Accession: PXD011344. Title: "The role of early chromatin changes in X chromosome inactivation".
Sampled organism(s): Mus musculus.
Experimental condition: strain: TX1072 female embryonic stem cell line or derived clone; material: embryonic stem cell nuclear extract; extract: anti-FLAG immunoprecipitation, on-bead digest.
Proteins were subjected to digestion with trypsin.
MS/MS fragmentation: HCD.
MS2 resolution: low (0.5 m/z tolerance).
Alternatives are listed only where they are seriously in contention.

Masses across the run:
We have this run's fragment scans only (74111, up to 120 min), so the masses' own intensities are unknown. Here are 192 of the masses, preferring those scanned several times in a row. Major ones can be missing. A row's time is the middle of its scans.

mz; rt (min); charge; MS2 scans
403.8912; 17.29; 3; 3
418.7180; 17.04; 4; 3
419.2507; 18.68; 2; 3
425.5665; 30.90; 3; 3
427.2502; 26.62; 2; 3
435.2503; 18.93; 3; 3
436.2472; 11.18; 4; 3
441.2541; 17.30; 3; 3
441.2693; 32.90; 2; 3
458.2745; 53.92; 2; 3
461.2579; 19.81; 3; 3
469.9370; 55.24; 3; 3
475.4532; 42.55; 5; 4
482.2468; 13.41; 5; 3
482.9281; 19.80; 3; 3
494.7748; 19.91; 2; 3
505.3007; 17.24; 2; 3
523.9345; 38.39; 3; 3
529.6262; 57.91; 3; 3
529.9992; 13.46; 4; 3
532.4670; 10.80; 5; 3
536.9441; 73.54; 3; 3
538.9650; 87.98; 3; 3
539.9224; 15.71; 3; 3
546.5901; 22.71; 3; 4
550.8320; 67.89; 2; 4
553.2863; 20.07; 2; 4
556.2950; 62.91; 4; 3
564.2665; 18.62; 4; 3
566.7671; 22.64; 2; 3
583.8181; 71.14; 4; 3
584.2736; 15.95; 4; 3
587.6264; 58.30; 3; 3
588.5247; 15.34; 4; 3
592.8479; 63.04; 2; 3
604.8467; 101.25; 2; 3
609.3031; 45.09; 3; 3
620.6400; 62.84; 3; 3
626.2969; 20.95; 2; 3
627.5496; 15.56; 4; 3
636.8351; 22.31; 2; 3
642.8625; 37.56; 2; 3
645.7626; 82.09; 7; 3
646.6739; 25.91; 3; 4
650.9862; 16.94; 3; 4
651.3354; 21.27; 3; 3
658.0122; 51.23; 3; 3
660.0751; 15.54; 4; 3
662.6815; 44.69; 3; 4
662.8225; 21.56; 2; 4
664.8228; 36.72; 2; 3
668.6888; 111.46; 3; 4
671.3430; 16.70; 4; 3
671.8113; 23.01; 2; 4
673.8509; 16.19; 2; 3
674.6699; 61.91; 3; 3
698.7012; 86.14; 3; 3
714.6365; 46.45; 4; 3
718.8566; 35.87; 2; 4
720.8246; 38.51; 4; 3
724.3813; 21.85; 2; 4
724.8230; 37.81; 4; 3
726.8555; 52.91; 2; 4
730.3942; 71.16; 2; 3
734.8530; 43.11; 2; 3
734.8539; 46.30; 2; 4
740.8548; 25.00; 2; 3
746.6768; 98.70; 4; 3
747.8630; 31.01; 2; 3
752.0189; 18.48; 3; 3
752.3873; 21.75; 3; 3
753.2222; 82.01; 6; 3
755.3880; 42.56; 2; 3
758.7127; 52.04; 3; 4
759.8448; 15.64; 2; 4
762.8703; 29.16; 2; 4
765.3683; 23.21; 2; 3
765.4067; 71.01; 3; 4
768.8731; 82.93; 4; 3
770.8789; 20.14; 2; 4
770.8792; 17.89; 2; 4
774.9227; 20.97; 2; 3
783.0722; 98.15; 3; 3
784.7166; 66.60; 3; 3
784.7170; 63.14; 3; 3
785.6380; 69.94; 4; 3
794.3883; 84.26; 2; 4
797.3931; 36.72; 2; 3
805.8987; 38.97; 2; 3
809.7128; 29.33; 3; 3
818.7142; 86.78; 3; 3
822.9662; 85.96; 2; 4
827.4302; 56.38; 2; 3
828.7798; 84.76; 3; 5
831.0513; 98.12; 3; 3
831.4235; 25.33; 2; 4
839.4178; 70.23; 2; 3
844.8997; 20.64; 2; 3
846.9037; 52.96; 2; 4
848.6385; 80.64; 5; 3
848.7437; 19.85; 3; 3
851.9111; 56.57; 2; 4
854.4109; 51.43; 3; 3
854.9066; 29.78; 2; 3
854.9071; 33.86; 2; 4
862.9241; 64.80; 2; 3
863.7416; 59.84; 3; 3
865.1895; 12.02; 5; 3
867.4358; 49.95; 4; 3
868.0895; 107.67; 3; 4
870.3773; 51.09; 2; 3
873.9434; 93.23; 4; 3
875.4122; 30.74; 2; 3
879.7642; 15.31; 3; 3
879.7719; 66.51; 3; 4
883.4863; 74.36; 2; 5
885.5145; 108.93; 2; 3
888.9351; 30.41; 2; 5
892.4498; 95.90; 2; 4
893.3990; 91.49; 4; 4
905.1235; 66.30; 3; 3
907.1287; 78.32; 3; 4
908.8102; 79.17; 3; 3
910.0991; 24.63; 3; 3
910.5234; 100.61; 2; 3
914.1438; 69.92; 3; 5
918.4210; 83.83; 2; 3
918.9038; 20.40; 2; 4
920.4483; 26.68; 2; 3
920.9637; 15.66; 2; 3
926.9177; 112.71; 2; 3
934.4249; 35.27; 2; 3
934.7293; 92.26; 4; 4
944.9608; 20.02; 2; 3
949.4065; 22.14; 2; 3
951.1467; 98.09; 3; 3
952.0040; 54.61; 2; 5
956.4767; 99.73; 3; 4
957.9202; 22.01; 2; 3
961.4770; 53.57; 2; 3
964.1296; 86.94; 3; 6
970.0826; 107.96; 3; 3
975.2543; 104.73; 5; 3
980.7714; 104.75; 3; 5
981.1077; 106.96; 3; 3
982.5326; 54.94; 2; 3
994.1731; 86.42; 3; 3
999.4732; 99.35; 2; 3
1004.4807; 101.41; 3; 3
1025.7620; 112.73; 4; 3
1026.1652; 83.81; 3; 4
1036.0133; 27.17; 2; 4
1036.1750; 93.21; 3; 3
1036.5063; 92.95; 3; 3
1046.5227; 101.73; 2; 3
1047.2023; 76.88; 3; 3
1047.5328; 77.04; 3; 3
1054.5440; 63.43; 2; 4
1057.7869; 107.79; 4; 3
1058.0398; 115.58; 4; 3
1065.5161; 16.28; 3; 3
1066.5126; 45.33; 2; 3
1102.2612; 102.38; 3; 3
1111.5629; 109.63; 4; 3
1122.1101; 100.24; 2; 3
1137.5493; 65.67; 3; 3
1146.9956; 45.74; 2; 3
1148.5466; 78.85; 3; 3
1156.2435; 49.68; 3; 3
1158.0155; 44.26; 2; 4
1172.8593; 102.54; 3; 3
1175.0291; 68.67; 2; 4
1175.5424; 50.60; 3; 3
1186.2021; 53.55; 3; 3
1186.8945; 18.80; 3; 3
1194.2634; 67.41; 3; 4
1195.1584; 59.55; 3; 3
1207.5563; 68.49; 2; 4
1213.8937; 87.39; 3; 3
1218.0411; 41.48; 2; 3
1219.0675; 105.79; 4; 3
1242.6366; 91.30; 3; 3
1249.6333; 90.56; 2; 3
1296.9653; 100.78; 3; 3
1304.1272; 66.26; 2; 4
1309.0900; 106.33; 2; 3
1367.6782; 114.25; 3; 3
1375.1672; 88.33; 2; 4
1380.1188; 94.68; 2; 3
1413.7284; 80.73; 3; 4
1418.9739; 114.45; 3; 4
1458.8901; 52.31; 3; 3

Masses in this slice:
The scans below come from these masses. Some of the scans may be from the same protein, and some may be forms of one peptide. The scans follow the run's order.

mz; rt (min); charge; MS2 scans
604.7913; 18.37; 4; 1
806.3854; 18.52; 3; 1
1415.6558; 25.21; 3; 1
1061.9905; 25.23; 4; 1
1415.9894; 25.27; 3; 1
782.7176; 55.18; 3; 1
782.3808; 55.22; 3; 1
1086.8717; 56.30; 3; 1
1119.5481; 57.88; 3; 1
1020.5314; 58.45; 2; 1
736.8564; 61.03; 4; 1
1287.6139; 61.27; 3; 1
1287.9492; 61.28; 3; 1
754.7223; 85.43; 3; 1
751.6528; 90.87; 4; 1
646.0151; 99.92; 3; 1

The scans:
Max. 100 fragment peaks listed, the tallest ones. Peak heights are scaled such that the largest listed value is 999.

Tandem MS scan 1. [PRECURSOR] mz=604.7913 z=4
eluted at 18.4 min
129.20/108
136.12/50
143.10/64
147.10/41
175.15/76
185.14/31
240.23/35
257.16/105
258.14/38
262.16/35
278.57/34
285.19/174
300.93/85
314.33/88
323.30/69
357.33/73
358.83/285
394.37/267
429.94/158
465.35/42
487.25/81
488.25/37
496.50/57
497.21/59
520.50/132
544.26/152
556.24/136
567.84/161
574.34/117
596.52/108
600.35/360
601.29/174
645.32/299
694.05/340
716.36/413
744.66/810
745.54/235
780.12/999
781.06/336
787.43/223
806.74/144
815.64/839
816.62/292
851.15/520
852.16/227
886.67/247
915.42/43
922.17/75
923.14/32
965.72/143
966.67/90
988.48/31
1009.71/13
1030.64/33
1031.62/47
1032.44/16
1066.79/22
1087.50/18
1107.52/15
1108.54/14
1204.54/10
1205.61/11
Peak identities:
143.10 b2++
175.15 y1
257.16 a2 or y4++
262.16 y2
285.19 b2
300.93 y5++
323.30 b6++
357.33 y6++
358.83 b7++
394.37 b8++
429.94 b9++
465.35 b10++
487.25 b4
520.50 y14+++
544.26 y15+++
556.24 b5-H2O
567.84 y16+++
574.34 b5
600.35 y5
601.29 y5 M+1
645.32 b6
694.05 y12++ or b14++
716.36 b7
744.66 y13++
780.12 y14++
787.43 b8
815.64 y15++
851.15 y16++
886.67 y17++
915.42 y8
922.17 y18++
965.72 y19++
1066.79 y21++
Best candidate: HFAMSAAAAATAERDTTISNHSR, near certain

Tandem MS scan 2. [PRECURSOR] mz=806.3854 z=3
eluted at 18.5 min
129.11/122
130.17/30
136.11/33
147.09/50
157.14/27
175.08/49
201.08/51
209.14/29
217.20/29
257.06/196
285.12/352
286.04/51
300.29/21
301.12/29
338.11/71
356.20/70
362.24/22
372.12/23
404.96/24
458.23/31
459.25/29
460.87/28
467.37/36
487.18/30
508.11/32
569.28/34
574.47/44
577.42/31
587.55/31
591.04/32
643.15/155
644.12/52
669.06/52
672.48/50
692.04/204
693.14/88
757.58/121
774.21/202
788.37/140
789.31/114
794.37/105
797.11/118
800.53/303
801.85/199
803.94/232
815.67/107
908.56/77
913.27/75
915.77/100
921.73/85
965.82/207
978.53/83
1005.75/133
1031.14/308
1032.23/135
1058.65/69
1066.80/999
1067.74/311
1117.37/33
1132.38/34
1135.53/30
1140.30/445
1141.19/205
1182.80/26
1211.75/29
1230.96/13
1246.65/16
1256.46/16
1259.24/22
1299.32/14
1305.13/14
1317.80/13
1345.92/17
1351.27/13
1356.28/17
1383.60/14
Peak identities:
157.14 y1-H2O
175.08 y1
257.06 a2 or y4++
285.12 b2
338.11 b3-H2O
356.20 b3
458.23 y8++
487.18 b4
801.85 b16++
815.67 y15++
921.73 y18++
965.82 y19++
1031.14 y20++
1066.80 y21++
1140.30 y22++
Best candidate: HFAMSAAAAATAERDTTISNHSR via the M+1 peak, near certain

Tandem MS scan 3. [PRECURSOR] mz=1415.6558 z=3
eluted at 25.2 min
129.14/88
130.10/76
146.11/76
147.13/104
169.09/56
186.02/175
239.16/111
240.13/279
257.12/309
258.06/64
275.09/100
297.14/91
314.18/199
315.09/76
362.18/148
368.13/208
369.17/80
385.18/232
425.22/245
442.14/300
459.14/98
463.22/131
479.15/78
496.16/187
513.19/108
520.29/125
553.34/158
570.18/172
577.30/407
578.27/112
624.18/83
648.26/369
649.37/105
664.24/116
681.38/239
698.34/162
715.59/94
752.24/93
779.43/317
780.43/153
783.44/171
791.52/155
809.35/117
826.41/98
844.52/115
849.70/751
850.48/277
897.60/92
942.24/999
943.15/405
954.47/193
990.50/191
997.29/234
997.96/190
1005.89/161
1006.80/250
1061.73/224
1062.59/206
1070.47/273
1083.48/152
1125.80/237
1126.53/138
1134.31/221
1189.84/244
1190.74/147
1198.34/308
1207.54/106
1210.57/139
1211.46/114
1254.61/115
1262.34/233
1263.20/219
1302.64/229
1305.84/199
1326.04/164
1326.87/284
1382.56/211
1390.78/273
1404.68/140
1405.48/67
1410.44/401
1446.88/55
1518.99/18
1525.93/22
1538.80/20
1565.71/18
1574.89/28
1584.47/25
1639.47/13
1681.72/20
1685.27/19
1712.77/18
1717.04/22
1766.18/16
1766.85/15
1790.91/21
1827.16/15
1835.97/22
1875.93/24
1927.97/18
Peak identities:
147.13 y1
169.09 b2-NH3
186.02 b2
257.12 y2-H2O
275.09 y2
297.14 b3-NH3
314.18 b3
362.18 y3
425.22 b4-NH3
442.14 b4
463.22 y4
520.29 y5
553.34 y10++ or b5-NH3
570.18 b5
577.30 y6
578.27 y6 M+1
648.26 y7
649.37 y7 M+1
698.34 b6
779.43 y8
780.43 y8 M+1
809.35 b7-NH3
826.41 b7
849.70 y16++
942.24 y9 or y18++
954.47 b8
1005.89 y19++
1070.47 y20++
1134.31 y21++
1198.34 y22++
1210.57 b10 or b20++
1262.34 y23++
1326.04 y24++
Best candidate: GQQQQQQQQQQQQQQQQQQGQGPLSHTYYMAGGTSQK, near certain

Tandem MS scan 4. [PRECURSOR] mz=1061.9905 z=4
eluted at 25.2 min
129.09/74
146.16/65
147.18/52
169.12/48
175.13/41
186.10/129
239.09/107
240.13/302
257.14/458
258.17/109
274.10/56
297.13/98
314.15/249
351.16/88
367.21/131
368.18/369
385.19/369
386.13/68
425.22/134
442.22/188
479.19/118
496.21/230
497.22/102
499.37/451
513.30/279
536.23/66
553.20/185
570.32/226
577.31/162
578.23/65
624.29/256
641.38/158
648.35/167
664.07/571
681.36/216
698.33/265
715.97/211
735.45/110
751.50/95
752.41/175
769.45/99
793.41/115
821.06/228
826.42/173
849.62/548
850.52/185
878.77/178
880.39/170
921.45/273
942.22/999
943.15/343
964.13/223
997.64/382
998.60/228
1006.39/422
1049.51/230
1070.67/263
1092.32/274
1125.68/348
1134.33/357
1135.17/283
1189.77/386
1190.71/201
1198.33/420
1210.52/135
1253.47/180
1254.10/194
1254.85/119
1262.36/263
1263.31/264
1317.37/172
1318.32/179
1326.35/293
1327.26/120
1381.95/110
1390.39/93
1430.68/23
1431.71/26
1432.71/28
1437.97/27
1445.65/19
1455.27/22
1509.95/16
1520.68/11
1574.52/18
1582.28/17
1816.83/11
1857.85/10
The same neutral mass as scan 3, at another charge and at about the same time. The peaks in common include scan 3's y6, y7, y16++, y19++, y21++, y22++, y23++ and y24++.
Peak identities:
129.09 y1-H2O
169.12 b2-NH3
186.10 b2
257.14 y2-H2O
297.13 b3-NH3
314.15 b3
425.22 b4-NH3
442.22 b4
553.20 b5-NH3 or y10++
570.32 b5
577.31 y6
578.23 y6 M+1
648.35 y7
681.36 b6-NH3
698.33 b6
715.97 y13++
821.06 y15++
826.42 b7
849.62 y16++
942.22 y18++ or y9
1006.39 y19++
1134.33 y21++
1198.33 y22++
1210.52 b10 or b20++
1262.36 y23++
1326.35 y24++
1390.39 y25++
1430.68 y13
Best candidate: GQQQQQQQQQQQQQQQQQQGQGPLSHTYYMAGGTSQK, near certain

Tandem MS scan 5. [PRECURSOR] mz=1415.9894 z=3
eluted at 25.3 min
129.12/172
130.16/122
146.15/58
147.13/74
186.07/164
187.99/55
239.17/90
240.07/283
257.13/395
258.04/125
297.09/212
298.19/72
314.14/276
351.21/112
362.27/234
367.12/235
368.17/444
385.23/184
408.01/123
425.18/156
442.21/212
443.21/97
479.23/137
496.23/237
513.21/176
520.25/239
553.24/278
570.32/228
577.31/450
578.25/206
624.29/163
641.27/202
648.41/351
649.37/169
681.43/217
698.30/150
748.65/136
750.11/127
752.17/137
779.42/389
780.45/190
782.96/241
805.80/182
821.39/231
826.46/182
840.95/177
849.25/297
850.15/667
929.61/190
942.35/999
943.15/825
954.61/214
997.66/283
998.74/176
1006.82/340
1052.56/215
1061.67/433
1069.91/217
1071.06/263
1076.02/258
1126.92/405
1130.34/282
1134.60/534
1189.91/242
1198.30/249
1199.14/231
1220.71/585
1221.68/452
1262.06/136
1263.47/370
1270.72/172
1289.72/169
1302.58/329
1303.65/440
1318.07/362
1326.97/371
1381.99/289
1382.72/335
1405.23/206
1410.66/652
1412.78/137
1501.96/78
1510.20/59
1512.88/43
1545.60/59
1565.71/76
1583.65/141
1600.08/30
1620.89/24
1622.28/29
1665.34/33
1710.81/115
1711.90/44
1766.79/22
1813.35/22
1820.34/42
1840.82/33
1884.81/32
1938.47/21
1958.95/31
Peak identities:
129.12 y1-H2O
147.13 y1
186.07 b2
257.13 y2-H2O
297.09 b3-NH3
314.14 b3
362.27 y3
425.18 b4-NH3
442.21 b4
520.25 y5
553.24 b5-NH3 or y10++
570.32 b5
577.31 y6
578.25 y6 M+1
648.41 y7
649.37 y7 M+1
681.43 b6-NH3
698.30 b6
779.42 y8
780.45 y8 M+1
826.46 b7
942.35 y9 or y18++
954.61 b8
1069.91 y20++
1198.30 y22++
1262.06 y23++
Best candidate: GQQQQQQQQQQQQQQQQQQGQGPLSHTYYMAGGTSQK via the M+1 peak, long shot / GQQQQQQQQQQQQQQQQ(+0.98)QQGQGPLSHTYYMAGGTSQK, long shot / GQQQQQQQQQQQQQ(+0.98)QQQQQGQGPLSHTYYMAGGTSQK, long shot

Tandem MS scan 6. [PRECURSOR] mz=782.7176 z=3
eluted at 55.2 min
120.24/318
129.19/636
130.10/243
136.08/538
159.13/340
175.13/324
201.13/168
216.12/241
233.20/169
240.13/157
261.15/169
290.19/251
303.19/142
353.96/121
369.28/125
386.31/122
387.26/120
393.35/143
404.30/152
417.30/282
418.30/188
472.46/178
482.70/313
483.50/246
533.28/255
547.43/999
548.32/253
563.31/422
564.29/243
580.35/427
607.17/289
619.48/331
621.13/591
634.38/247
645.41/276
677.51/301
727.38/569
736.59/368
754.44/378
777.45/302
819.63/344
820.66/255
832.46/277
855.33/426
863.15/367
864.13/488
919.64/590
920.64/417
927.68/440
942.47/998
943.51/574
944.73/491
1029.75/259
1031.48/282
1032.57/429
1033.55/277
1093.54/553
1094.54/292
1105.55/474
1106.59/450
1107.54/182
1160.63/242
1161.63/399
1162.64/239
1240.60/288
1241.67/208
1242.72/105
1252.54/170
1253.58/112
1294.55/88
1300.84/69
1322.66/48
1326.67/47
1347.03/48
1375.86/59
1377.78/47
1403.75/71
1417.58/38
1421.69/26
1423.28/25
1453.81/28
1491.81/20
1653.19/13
Peak identities:
120.24 Imm-F
129.19 a1
136.08 Imm-Y
175.13 y1
303.19 y2
353.96 b6++
393.35 b3
417.30 y3
482.70 b8++
547.43 b9++
563.31 y4-NH3
580.35 y4
619.48 b5
621.13 b10++
727.38 y5
855.33 y6
864.13 y13++
942.47 y7
943.51 y7 M+1
1093.54 b9
1094.54 b9 M+1
1105.55 y8
1240.60 b10
1241.67 b10 M+1
1252.54 y9
1253.58 y9 M+1
1403.75 b11
Best candidate: RVHLLSEEEFYSQFYNQR via the M+1 peak, near certain

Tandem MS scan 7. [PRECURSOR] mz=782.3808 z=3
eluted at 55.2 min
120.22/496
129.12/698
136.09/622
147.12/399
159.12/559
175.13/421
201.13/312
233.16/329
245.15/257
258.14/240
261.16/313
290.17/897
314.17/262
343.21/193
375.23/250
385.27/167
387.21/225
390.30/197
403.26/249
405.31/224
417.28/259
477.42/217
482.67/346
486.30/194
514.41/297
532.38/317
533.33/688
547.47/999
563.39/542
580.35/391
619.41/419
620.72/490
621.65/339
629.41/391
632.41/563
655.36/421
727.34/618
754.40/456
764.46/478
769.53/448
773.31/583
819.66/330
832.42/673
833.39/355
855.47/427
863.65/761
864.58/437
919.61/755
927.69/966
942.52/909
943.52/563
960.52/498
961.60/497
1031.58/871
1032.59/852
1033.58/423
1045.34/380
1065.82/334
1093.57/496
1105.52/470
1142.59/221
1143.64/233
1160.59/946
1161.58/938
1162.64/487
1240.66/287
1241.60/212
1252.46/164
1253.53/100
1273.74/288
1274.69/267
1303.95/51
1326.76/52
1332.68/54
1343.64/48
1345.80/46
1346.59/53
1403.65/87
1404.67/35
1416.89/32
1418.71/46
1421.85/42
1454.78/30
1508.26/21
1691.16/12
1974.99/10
Peak identities:
120.22 Imm-F
129.12 a1
136.09 Imm-Y
175.13 y1
375.23 b3-H2O
417.28 y3
547.47 b9++
580.35 y4
619.41 b5
620.72 b10++
727.34 y5
855.47 y6
863.65 y13++
942.52 y7
943.52 y7 M+1
1045.34 y16++
1093.57 b9
1105.52 y8
1240.66 b10
1241.60 b10 M+1
1252.46 y9
1253.53 y9 M+1
1403.65 b11
1404.67 b11 M+1
Best candidate: RVHLLSEEEFYSQFYNQR, near certain

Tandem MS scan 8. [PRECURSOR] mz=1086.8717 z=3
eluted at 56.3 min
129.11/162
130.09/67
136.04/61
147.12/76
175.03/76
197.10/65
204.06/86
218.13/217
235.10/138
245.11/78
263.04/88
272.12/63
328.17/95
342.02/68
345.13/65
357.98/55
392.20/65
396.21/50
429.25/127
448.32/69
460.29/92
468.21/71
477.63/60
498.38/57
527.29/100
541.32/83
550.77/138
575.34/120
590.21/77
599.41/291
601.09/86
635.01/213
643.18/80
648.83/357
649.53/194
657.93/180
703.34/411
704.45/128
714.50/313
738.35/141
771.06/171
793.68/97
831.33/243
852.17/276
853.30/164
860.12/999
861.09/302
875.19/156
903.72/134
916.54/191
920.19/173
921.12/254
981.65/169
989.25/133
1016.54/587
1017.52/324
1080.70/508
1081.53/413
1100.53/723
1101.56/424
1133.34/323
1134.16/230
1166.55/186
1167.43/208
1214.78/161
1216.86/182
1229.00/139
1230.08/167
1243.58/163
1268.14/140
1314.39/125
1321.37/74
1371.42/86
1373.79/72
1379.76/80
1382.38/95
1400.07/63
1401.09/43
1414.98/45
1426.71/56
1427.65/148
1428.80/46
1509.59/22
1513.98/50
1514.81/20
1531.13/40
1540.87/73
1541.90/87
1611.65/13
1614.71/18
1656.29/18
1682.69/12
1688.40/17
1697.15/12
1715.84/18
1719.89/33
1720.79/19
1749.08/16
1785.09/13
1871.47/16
Peak identities:
129.11 y1-H2O
147.12 y1
218.13 y2
235.10 a2
245.11 b2-H2O
263.04 b2
392.20 b3
448.32 y4
460.29 y9++
541.32 y16+++
550.77 b10++
599.41 b11++
648.83 b12++
703.34 y7
704.45 y7 M+1
714.50 b13++
771.06 b14++
831.33 b7
860.12 y17++
916.54 y18++
1016.54 y10
1017.52 y10 M+1
1100.53 b10
1101.56 b10 M+1
1166.55 y23++
1214.78 y24++
1427.65 b13
1428.80 b13 M+1
1540.87 b14
1541.90 b14 M+1
Best candidate: YVESPRVPGDPVMIPFGEGSKPSEPSATEAK, near certain

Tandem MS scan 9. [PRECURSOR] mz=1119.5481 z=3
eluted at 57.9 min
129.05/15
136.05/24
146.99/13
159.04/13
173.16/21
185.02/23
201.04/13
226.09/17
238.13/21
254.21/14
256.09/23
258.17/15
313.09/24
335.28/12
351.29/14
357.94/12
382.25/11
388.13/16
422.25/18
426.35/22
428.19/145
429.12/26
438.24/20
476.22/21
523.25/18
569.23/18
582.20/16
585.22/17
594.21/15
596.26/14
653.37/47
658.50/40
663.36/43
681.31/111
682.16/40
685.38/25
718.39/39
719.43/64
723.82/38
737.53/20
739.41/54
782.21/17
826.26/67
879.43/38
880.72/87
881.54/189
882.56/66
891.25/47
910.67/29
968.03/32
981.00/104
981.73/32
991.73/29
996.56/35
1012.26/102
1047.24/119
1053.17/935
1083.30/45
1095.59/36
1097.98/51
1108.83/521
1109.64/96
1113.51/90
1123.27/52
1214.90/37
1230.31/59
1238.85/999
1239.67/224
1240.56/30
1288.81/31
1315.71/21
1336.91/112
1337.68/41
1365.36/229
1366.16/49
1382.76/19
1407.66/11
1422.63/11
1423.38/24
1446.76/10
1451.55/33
Peak identities:
136.05 Imm-Y
173.16 a2
426.35 y9++
428.19 a5
685.38 b8
880.72 y17++
881.54 b10
882.56 b10 M+1
968.03 y29+++
991.73 y30+++
1047.24 y32-H2O+++
1053.17 y32+++
1108.83 y22++
1238.85 y24++
1315.71 y13
1336.91 y26++
1365.36 y27++
1451.55 y29++
Best candidate: AEPSAGDGPVPYPQSSGSLIMPRPNSVAATSSTK, near certain

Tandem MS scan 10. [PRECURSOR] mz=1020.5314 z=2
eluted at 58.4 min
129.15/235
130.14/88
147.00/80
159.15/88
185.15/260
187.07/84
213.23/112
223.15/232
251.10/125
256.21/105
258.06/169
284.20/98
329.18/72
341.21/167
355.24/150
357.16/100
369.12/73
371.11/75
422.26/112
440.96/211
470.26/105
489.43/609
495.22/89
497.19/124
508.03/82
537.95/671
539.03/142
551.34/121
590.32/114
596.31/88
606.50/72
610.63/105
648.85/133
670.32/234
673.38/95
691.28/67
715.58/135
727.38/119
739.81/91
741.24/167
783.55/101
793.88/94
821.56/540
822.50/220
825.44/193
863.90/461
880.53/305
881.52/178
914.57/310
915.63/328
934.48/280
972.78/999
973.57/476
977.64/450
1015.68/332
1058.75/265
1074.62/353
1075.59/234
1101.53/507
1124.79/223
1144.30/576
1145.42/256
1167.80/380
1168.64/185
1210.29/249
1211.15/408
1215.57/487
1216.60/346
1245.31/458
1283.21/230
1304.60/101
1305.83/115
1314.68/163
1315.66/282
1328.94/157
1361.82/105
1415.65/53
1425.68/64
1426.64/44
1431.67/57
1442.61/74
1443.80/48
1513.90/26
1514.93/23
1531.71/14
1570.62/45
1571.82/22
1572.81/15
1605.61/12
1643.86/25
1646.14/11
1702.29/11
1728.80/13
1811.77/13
Peak identities:
129.15 y1-H2O
147.00 y1
185.15 a2
213.23 b2
341.21 b3
422.26 y3
470.26 b4
551.34 y4
825.44 b8
914.57 y16++
1144.30 y9
1145.42 y9 M+1
1215.57 y10
1216.60 y10 M+1
1314.68 y11
1425.68 y12-NH3
1426.64 y12-NH3 M+1
1442.61 y12
1443.80 y12 M+1
1513.90 y13
1514.93 y13 M+1
1570.62 y14
Best candidate: LVQEGAQVAAMDLYEFKK, very likely

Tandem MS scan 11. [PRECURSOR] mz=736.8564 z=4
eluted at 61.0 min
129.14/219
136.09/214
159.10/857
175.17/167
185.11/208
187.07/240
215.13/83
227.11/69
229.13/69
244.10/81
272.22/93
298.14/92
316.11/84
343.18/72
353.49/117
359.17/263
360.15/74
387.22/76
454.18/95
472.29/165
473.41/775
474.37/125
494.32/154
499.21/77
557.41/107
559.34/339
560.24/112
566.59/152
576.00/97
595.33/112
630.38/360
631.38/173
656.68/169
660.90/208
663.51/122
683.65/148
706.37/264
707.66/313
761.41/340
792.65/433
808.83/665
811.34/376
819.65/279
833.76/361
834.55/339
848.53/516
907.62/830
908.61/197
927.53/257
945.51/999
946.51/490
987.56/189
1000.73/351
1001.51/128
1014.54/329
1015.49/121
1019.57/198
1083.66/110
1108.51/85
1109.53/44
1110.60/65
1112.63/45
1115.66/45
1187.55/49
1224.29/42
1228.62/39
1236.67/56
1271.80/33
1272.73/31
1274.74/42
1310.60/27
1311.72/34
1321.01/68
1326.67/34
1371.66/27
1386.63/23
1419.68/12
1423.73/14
Peak identities:
175.17 y1
229.13 b3-NH3
244.10 y2-H2O
359.17 y3
360.15 y3 M+1
472.29 y4
473.41 y9++
559.34 y5
560.24 y5 M+1
566.59 y10++
630.38 y6
631.38 y6 M+1
761.41 y7
811.34 y14++
833.76 b16++
848.53 y8
907.62 b17++
927.53 y9-H2O
945.51 y9
946.51 y9 M+1
1000.73 b18++
1083.66 b20-H2O++
1108.51 b11
1109.53 b11 M+1
1236.67 b12
Best candidate: TGSKDSSTQTDKSTELFWPSMASLPSR, near certain

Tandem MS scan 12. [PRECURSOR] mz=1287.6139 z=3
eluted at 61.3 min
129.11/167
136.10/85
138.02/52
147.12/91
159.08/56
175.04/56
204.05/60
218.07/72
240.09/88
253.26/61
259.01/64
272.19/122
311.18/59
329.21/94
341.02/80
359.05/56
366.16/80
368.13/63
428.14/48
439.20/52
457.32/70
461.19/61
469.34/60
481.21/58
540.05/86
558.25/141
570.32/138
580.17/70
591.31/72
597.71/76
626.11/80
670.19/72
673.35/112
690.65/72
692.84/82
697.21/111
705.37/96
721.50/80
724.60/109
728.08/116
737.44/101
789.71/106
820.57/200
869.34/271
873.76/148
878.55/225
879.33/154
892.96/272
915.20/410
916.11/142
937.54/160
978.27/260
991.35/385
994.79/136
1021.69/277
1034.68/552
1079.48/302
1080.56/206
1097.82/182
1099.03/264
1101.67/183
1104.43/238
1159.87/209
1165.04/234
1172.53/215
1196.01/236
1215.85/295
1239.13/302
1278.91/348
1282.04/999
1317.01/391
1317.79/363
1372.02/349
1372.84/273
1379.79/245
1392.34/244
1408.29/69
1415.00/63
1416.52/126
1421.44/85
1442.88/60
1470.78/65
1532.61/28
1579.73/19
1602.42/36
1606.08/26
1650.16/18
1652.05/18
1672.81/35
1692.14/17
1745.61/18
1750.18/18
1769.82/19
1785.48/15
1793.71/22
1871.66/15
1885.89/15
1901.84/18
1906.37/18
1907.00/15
Peak identities:
129.11 y1-H2O
136.10 Imm-Y
147.12 y1
218.07 y2
240.09 b2-H2O
311.18 b3-H2O
329.21 b3
368.13 b4-H2O
469.34 y8++
540.05 b11++ or b6-H2O
558.25 b6
591.31 y10++
673.35 y6
705.37 b7
724.60 b15++
892.96 y16++
937.54 y8
978.27 b10
991.35 y18++
1034.68 y19++
1079.48 b11
1080.56 b11 M+1
1196.01 b25++
1470.78 y13
1672.81 b33++
1793.71 b19
Best candidate: KEAGGDFGSETPALSSSGDSPVNSLSTTEDTYRVSLAK, very likely

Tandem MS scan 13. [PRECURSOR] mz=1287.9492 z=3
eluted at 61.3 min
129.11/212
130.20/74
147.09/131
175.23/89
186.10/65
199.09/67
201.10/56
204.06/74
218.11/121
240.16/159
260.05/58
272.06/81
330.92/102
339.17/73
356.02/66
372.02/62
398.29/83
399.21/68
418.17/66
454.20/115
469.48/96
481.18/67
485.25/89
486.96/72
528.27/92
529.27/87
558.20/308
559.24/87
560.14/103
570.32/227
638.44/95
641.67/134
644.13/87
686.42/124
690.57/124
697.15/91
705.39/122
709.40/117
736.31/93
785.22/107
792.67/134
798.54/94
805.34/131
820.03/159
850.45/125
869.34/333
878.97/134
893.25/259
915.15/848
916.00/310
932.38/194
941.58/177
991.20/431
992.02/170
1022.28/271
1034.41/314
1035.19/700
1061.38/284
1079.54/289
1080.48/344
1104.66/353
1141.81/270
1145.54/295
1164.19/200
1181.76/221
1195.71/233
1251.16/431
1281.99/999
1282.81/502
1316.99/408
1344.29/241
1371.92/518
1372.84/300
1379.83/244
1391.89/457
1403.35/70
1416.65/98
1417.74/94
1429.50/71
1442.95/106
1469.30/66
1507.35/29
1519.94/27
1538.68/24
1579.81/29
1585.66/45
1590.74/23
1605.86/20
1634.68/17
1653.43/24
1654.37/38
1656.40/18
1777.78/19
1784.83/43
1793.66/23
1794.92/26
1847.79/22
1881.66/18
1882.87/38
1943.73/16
Peak identities:
129.11 y1-H2O
147.09 y1
201.10 y2-NH3
218.11 y2
240.16 b2-H2O
418.17 y4
469.48 y8++
558.20 b6
559.24 b6 M+1
705.39 b7
792.67 y14++
893.25 y16++
991.20 y18++
1061.38 b11-H2O
1079.54 b11
1164.19 y22++
1181.76 y10
1251.16 y24++
1281.99 parent-H2O+++
1391.89 y27++
1585.66 b32-H2O++
1784.83 y16
Best candidate: KEAGGDFGSETPALSSSGDSPVNSLSTTEDTYRVSLAK via the M+1 peak, very likely

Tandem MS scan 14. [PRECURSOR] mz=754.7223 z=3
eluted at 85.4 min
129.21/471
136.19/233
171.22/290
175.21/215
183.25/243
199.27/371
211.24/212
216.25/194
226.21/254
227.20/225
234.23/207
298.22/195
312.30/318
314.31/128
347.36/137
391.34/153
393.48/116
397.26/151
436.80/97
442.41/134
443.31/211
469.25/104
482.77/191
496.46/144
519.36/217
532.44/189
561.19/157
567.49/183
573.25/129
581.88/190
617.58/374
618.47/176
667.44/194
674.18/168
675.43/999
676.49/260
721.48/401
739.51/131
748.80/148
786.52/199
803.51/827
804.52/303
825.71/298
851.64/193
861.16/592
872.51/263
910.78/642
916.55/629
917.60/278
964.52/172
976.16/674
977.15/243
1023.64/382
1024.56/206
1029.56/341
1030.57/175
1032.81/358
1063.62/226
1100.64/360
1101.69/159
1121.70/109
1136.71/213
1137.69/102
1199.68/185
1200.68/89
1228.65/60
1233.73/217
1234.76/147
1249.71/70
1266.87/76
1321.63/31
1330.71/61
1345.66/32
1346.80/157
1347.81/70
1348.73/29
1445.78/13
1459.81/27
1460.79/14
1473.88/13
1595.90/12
Peak identities:
129.21 y1-H2O
171.22 a2
199.27 b2
216.25 y2-H2O
234.23 y2
312.30 b3
347.36 y3
442.41 y4-H2O
443.31 b4
721.48 y20+++
748.80 parent-H2O+++
803.51 b8
804.52 b8 M+1
825.71 y15++
861.16 y16++
910.78 y17++
976.16 y18++
1023.64 y9
1024.56 y9 M+1
1032.81 y19++
1136.71 y10
1137.69 y10 M+1
1330.71 y12
1459.81 y13
1460.79 y13 M+1
Best candidate: TPLMVASCEGHLSTVEFLLSK, near certain

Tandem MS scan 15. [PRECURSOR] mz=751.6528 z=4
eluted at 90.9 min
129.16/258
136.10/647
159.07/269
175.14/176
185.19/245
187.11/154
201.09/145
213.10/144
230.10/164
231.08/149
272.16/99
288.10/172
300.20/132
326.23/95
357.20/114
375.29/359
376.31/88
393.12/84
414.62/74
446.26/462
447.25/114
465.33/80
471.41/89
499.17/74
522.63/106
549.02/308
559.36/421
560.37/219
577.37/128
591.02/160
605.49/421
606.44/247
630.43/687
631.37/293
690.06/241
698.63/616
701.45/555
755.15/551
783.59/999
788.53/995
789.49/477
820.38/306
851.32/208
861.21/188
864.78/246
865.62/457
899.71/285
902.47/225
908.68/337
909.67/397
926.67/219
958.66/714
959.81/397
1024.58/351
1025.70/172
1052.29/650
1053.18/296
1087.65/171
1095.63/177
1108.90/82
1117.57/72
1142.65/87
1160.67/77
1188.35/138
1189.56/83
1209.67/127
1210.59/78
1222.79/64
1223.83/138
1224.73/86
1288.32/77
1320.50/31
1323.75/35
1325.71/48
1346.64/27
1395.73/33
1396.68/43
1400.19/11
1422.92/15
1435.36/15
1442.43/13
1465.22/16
Peak identities:
136.10 Imm-Y
159.07 Imm-W
175.14 y1
213.10 b2-NH3
230.10 b2
288.10 y2
357.20 y3-H2O
375.29 y3
376.31 y3 M+1
446.26 y4
447.25 y4 M+1
549.02 b11++
559.36 y5
577.37 b16+++
605.49 b12++
630.43 y6
631.37 y6 M+1
698.63 b13++
701.45 y7
755.15 b14++
783.59 b15++
788.53 y8
789.49 y8 M+1
899.71 b17-H2O++
908.68 b17++
958.66 y10
959.81 y10 M+1
1052.29 b20++
1087.65 y11
1108.90 b21++
1209.67 b12
1210.59 b12 M+1
1222.79 y23++
1395.73 b13
Best candidate: KTGVSSSHLQALWIGYSTEGLSAALASLR, near certain

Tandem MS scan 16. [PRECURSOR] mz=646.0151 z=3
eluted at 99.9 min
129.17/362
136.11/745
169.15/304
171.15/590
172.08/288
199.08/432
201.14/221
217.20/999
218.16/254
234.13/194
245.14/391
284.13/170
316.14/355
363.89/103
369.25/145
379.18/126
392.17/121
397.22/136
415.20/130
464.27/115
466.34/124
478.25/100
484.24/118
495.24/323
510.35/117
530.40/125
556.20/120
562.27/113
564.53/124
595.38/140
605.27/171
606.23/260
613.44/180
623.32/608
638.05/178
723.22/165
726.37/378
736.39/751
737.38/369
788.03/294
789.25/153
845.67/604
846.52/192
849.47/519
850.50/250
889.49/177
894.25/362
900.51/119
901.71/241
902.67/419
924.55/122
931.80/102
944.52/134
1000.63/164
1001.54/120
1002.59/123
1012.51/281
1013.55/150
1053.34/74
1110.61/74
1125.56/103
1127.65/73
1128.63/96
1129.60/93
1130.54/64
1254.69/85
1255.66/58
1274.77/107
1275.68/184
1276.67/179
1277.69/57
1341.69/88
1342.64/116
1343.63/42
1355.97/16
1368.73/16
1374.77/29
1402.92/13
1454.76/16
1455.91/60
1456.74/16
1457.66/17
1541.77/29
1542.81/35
Peak identities:
129.17 y1-H2O
136.11 Imm-Y
171.15 a2
199.08 b2
392.17 y3
397.22 b8-H2O++
464.27 b5-H2O
478.25 y4-NH3
495.24 y4
595.38 b6
605.27 y5-H2O
606.23 y5-NH3
623.32 y5
736.39 y6
737.38 y6 M+1
849.47 y7
850.50 y7 M+1
924.55 b9
1012.51 y8
1013.55 y8 M+1
1125.56 y9
1254.69 y10
1255.66 y10 M+1
1341.69 y11
1454.76 y12
1541.77 y13
Best candidate: VVPVSLSELYLLQCNMK, near certain

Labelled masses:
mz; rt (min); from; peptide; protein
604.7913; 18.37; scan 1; HFAMSAAAAATAERDTTISNHSR; Amotl1
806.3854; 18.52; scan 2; HFAMSAAAAATAERDTTISNHSR via the M+1 peak; Amotl1
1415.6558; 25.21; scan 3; GQQQQQQQQQQQQQQQQQQGQGPLSHTYYMAGGTSQK; Amotl1
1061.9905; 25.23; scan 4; GQQQQQQQQQQQQQQQQQQGQGPLSHTYYMAGGTSQK; Amotl1
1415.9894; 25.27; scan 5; GQQQQQQQQQQQQQQQQQQGQGPLSHTYYMAGGTSQK via the M+1 peak (only a guess); Amotl1, if the peptide is right
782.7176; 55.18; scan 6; RVHLLSEEEFYSQFYNQR via the M+1 peak; a variant or close relative of Apobec3
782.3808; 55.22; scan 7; RVHLLSEEEFYSQFYNQR; a variant or close relative of Apobec3
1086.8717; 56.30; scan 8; YVESPRVPGDPVMIPFGEGSKPSEPSATEAK; Tanc1
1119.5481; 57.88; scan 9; AEPSAGDGPVPYPQSSGSLIMPRPNSVAATSSTK; Tanc1
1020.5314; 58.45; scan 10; LVQEGAQVAAMDLYEFKK; Apobec3
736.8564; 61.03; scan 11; TGSKDSSTQTDKSTELFWPSMASLPSR; Amotl1
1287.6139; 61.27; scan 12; KEAGGDFGSETPALSSSGDSPVNSLSTTEDTYRVSLAK; Tanc1
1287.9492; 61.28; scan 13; KEAGGDFGSETPALSSSGDSPVNSLSTTEDTYRVSLAK via the M+1 peak; Tanc1
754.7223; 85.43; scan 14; TPLMVASCEGHLSTVEFLLSK; Tanc1
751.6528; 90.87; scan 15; KTGVSSSHLQALWIGYSTEGLSAALASLR; Tanc1
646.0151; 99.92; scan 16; VVPVSLSELYLLQCNMK; Tanc1

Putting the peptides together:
- Scans 1, 2, 3, 4 and 11: 3 peptides of Angiomotin-like protein 1 (Amotl1, Q9D4H4). These scans cover residues 203-239, 710-732 and 882-908 of its 968 residues. Scan 5 may belong here too.
- Scans 6, 7 and 10: 2 peptides of DNA dC->dU-editing enzyme APOBEC-3 (Apobec3, Q99J72) or of its close relatives.
- Scans 8, 9, 12, 13, 14, 15 and 16: 6 peptides of Protein TANC1 (Tanc1, Q0VGY8). These scans cover residues 18-55, 91-121, 285-318, 725-741, 875-903 and 1144-1164 of its 1856 residues.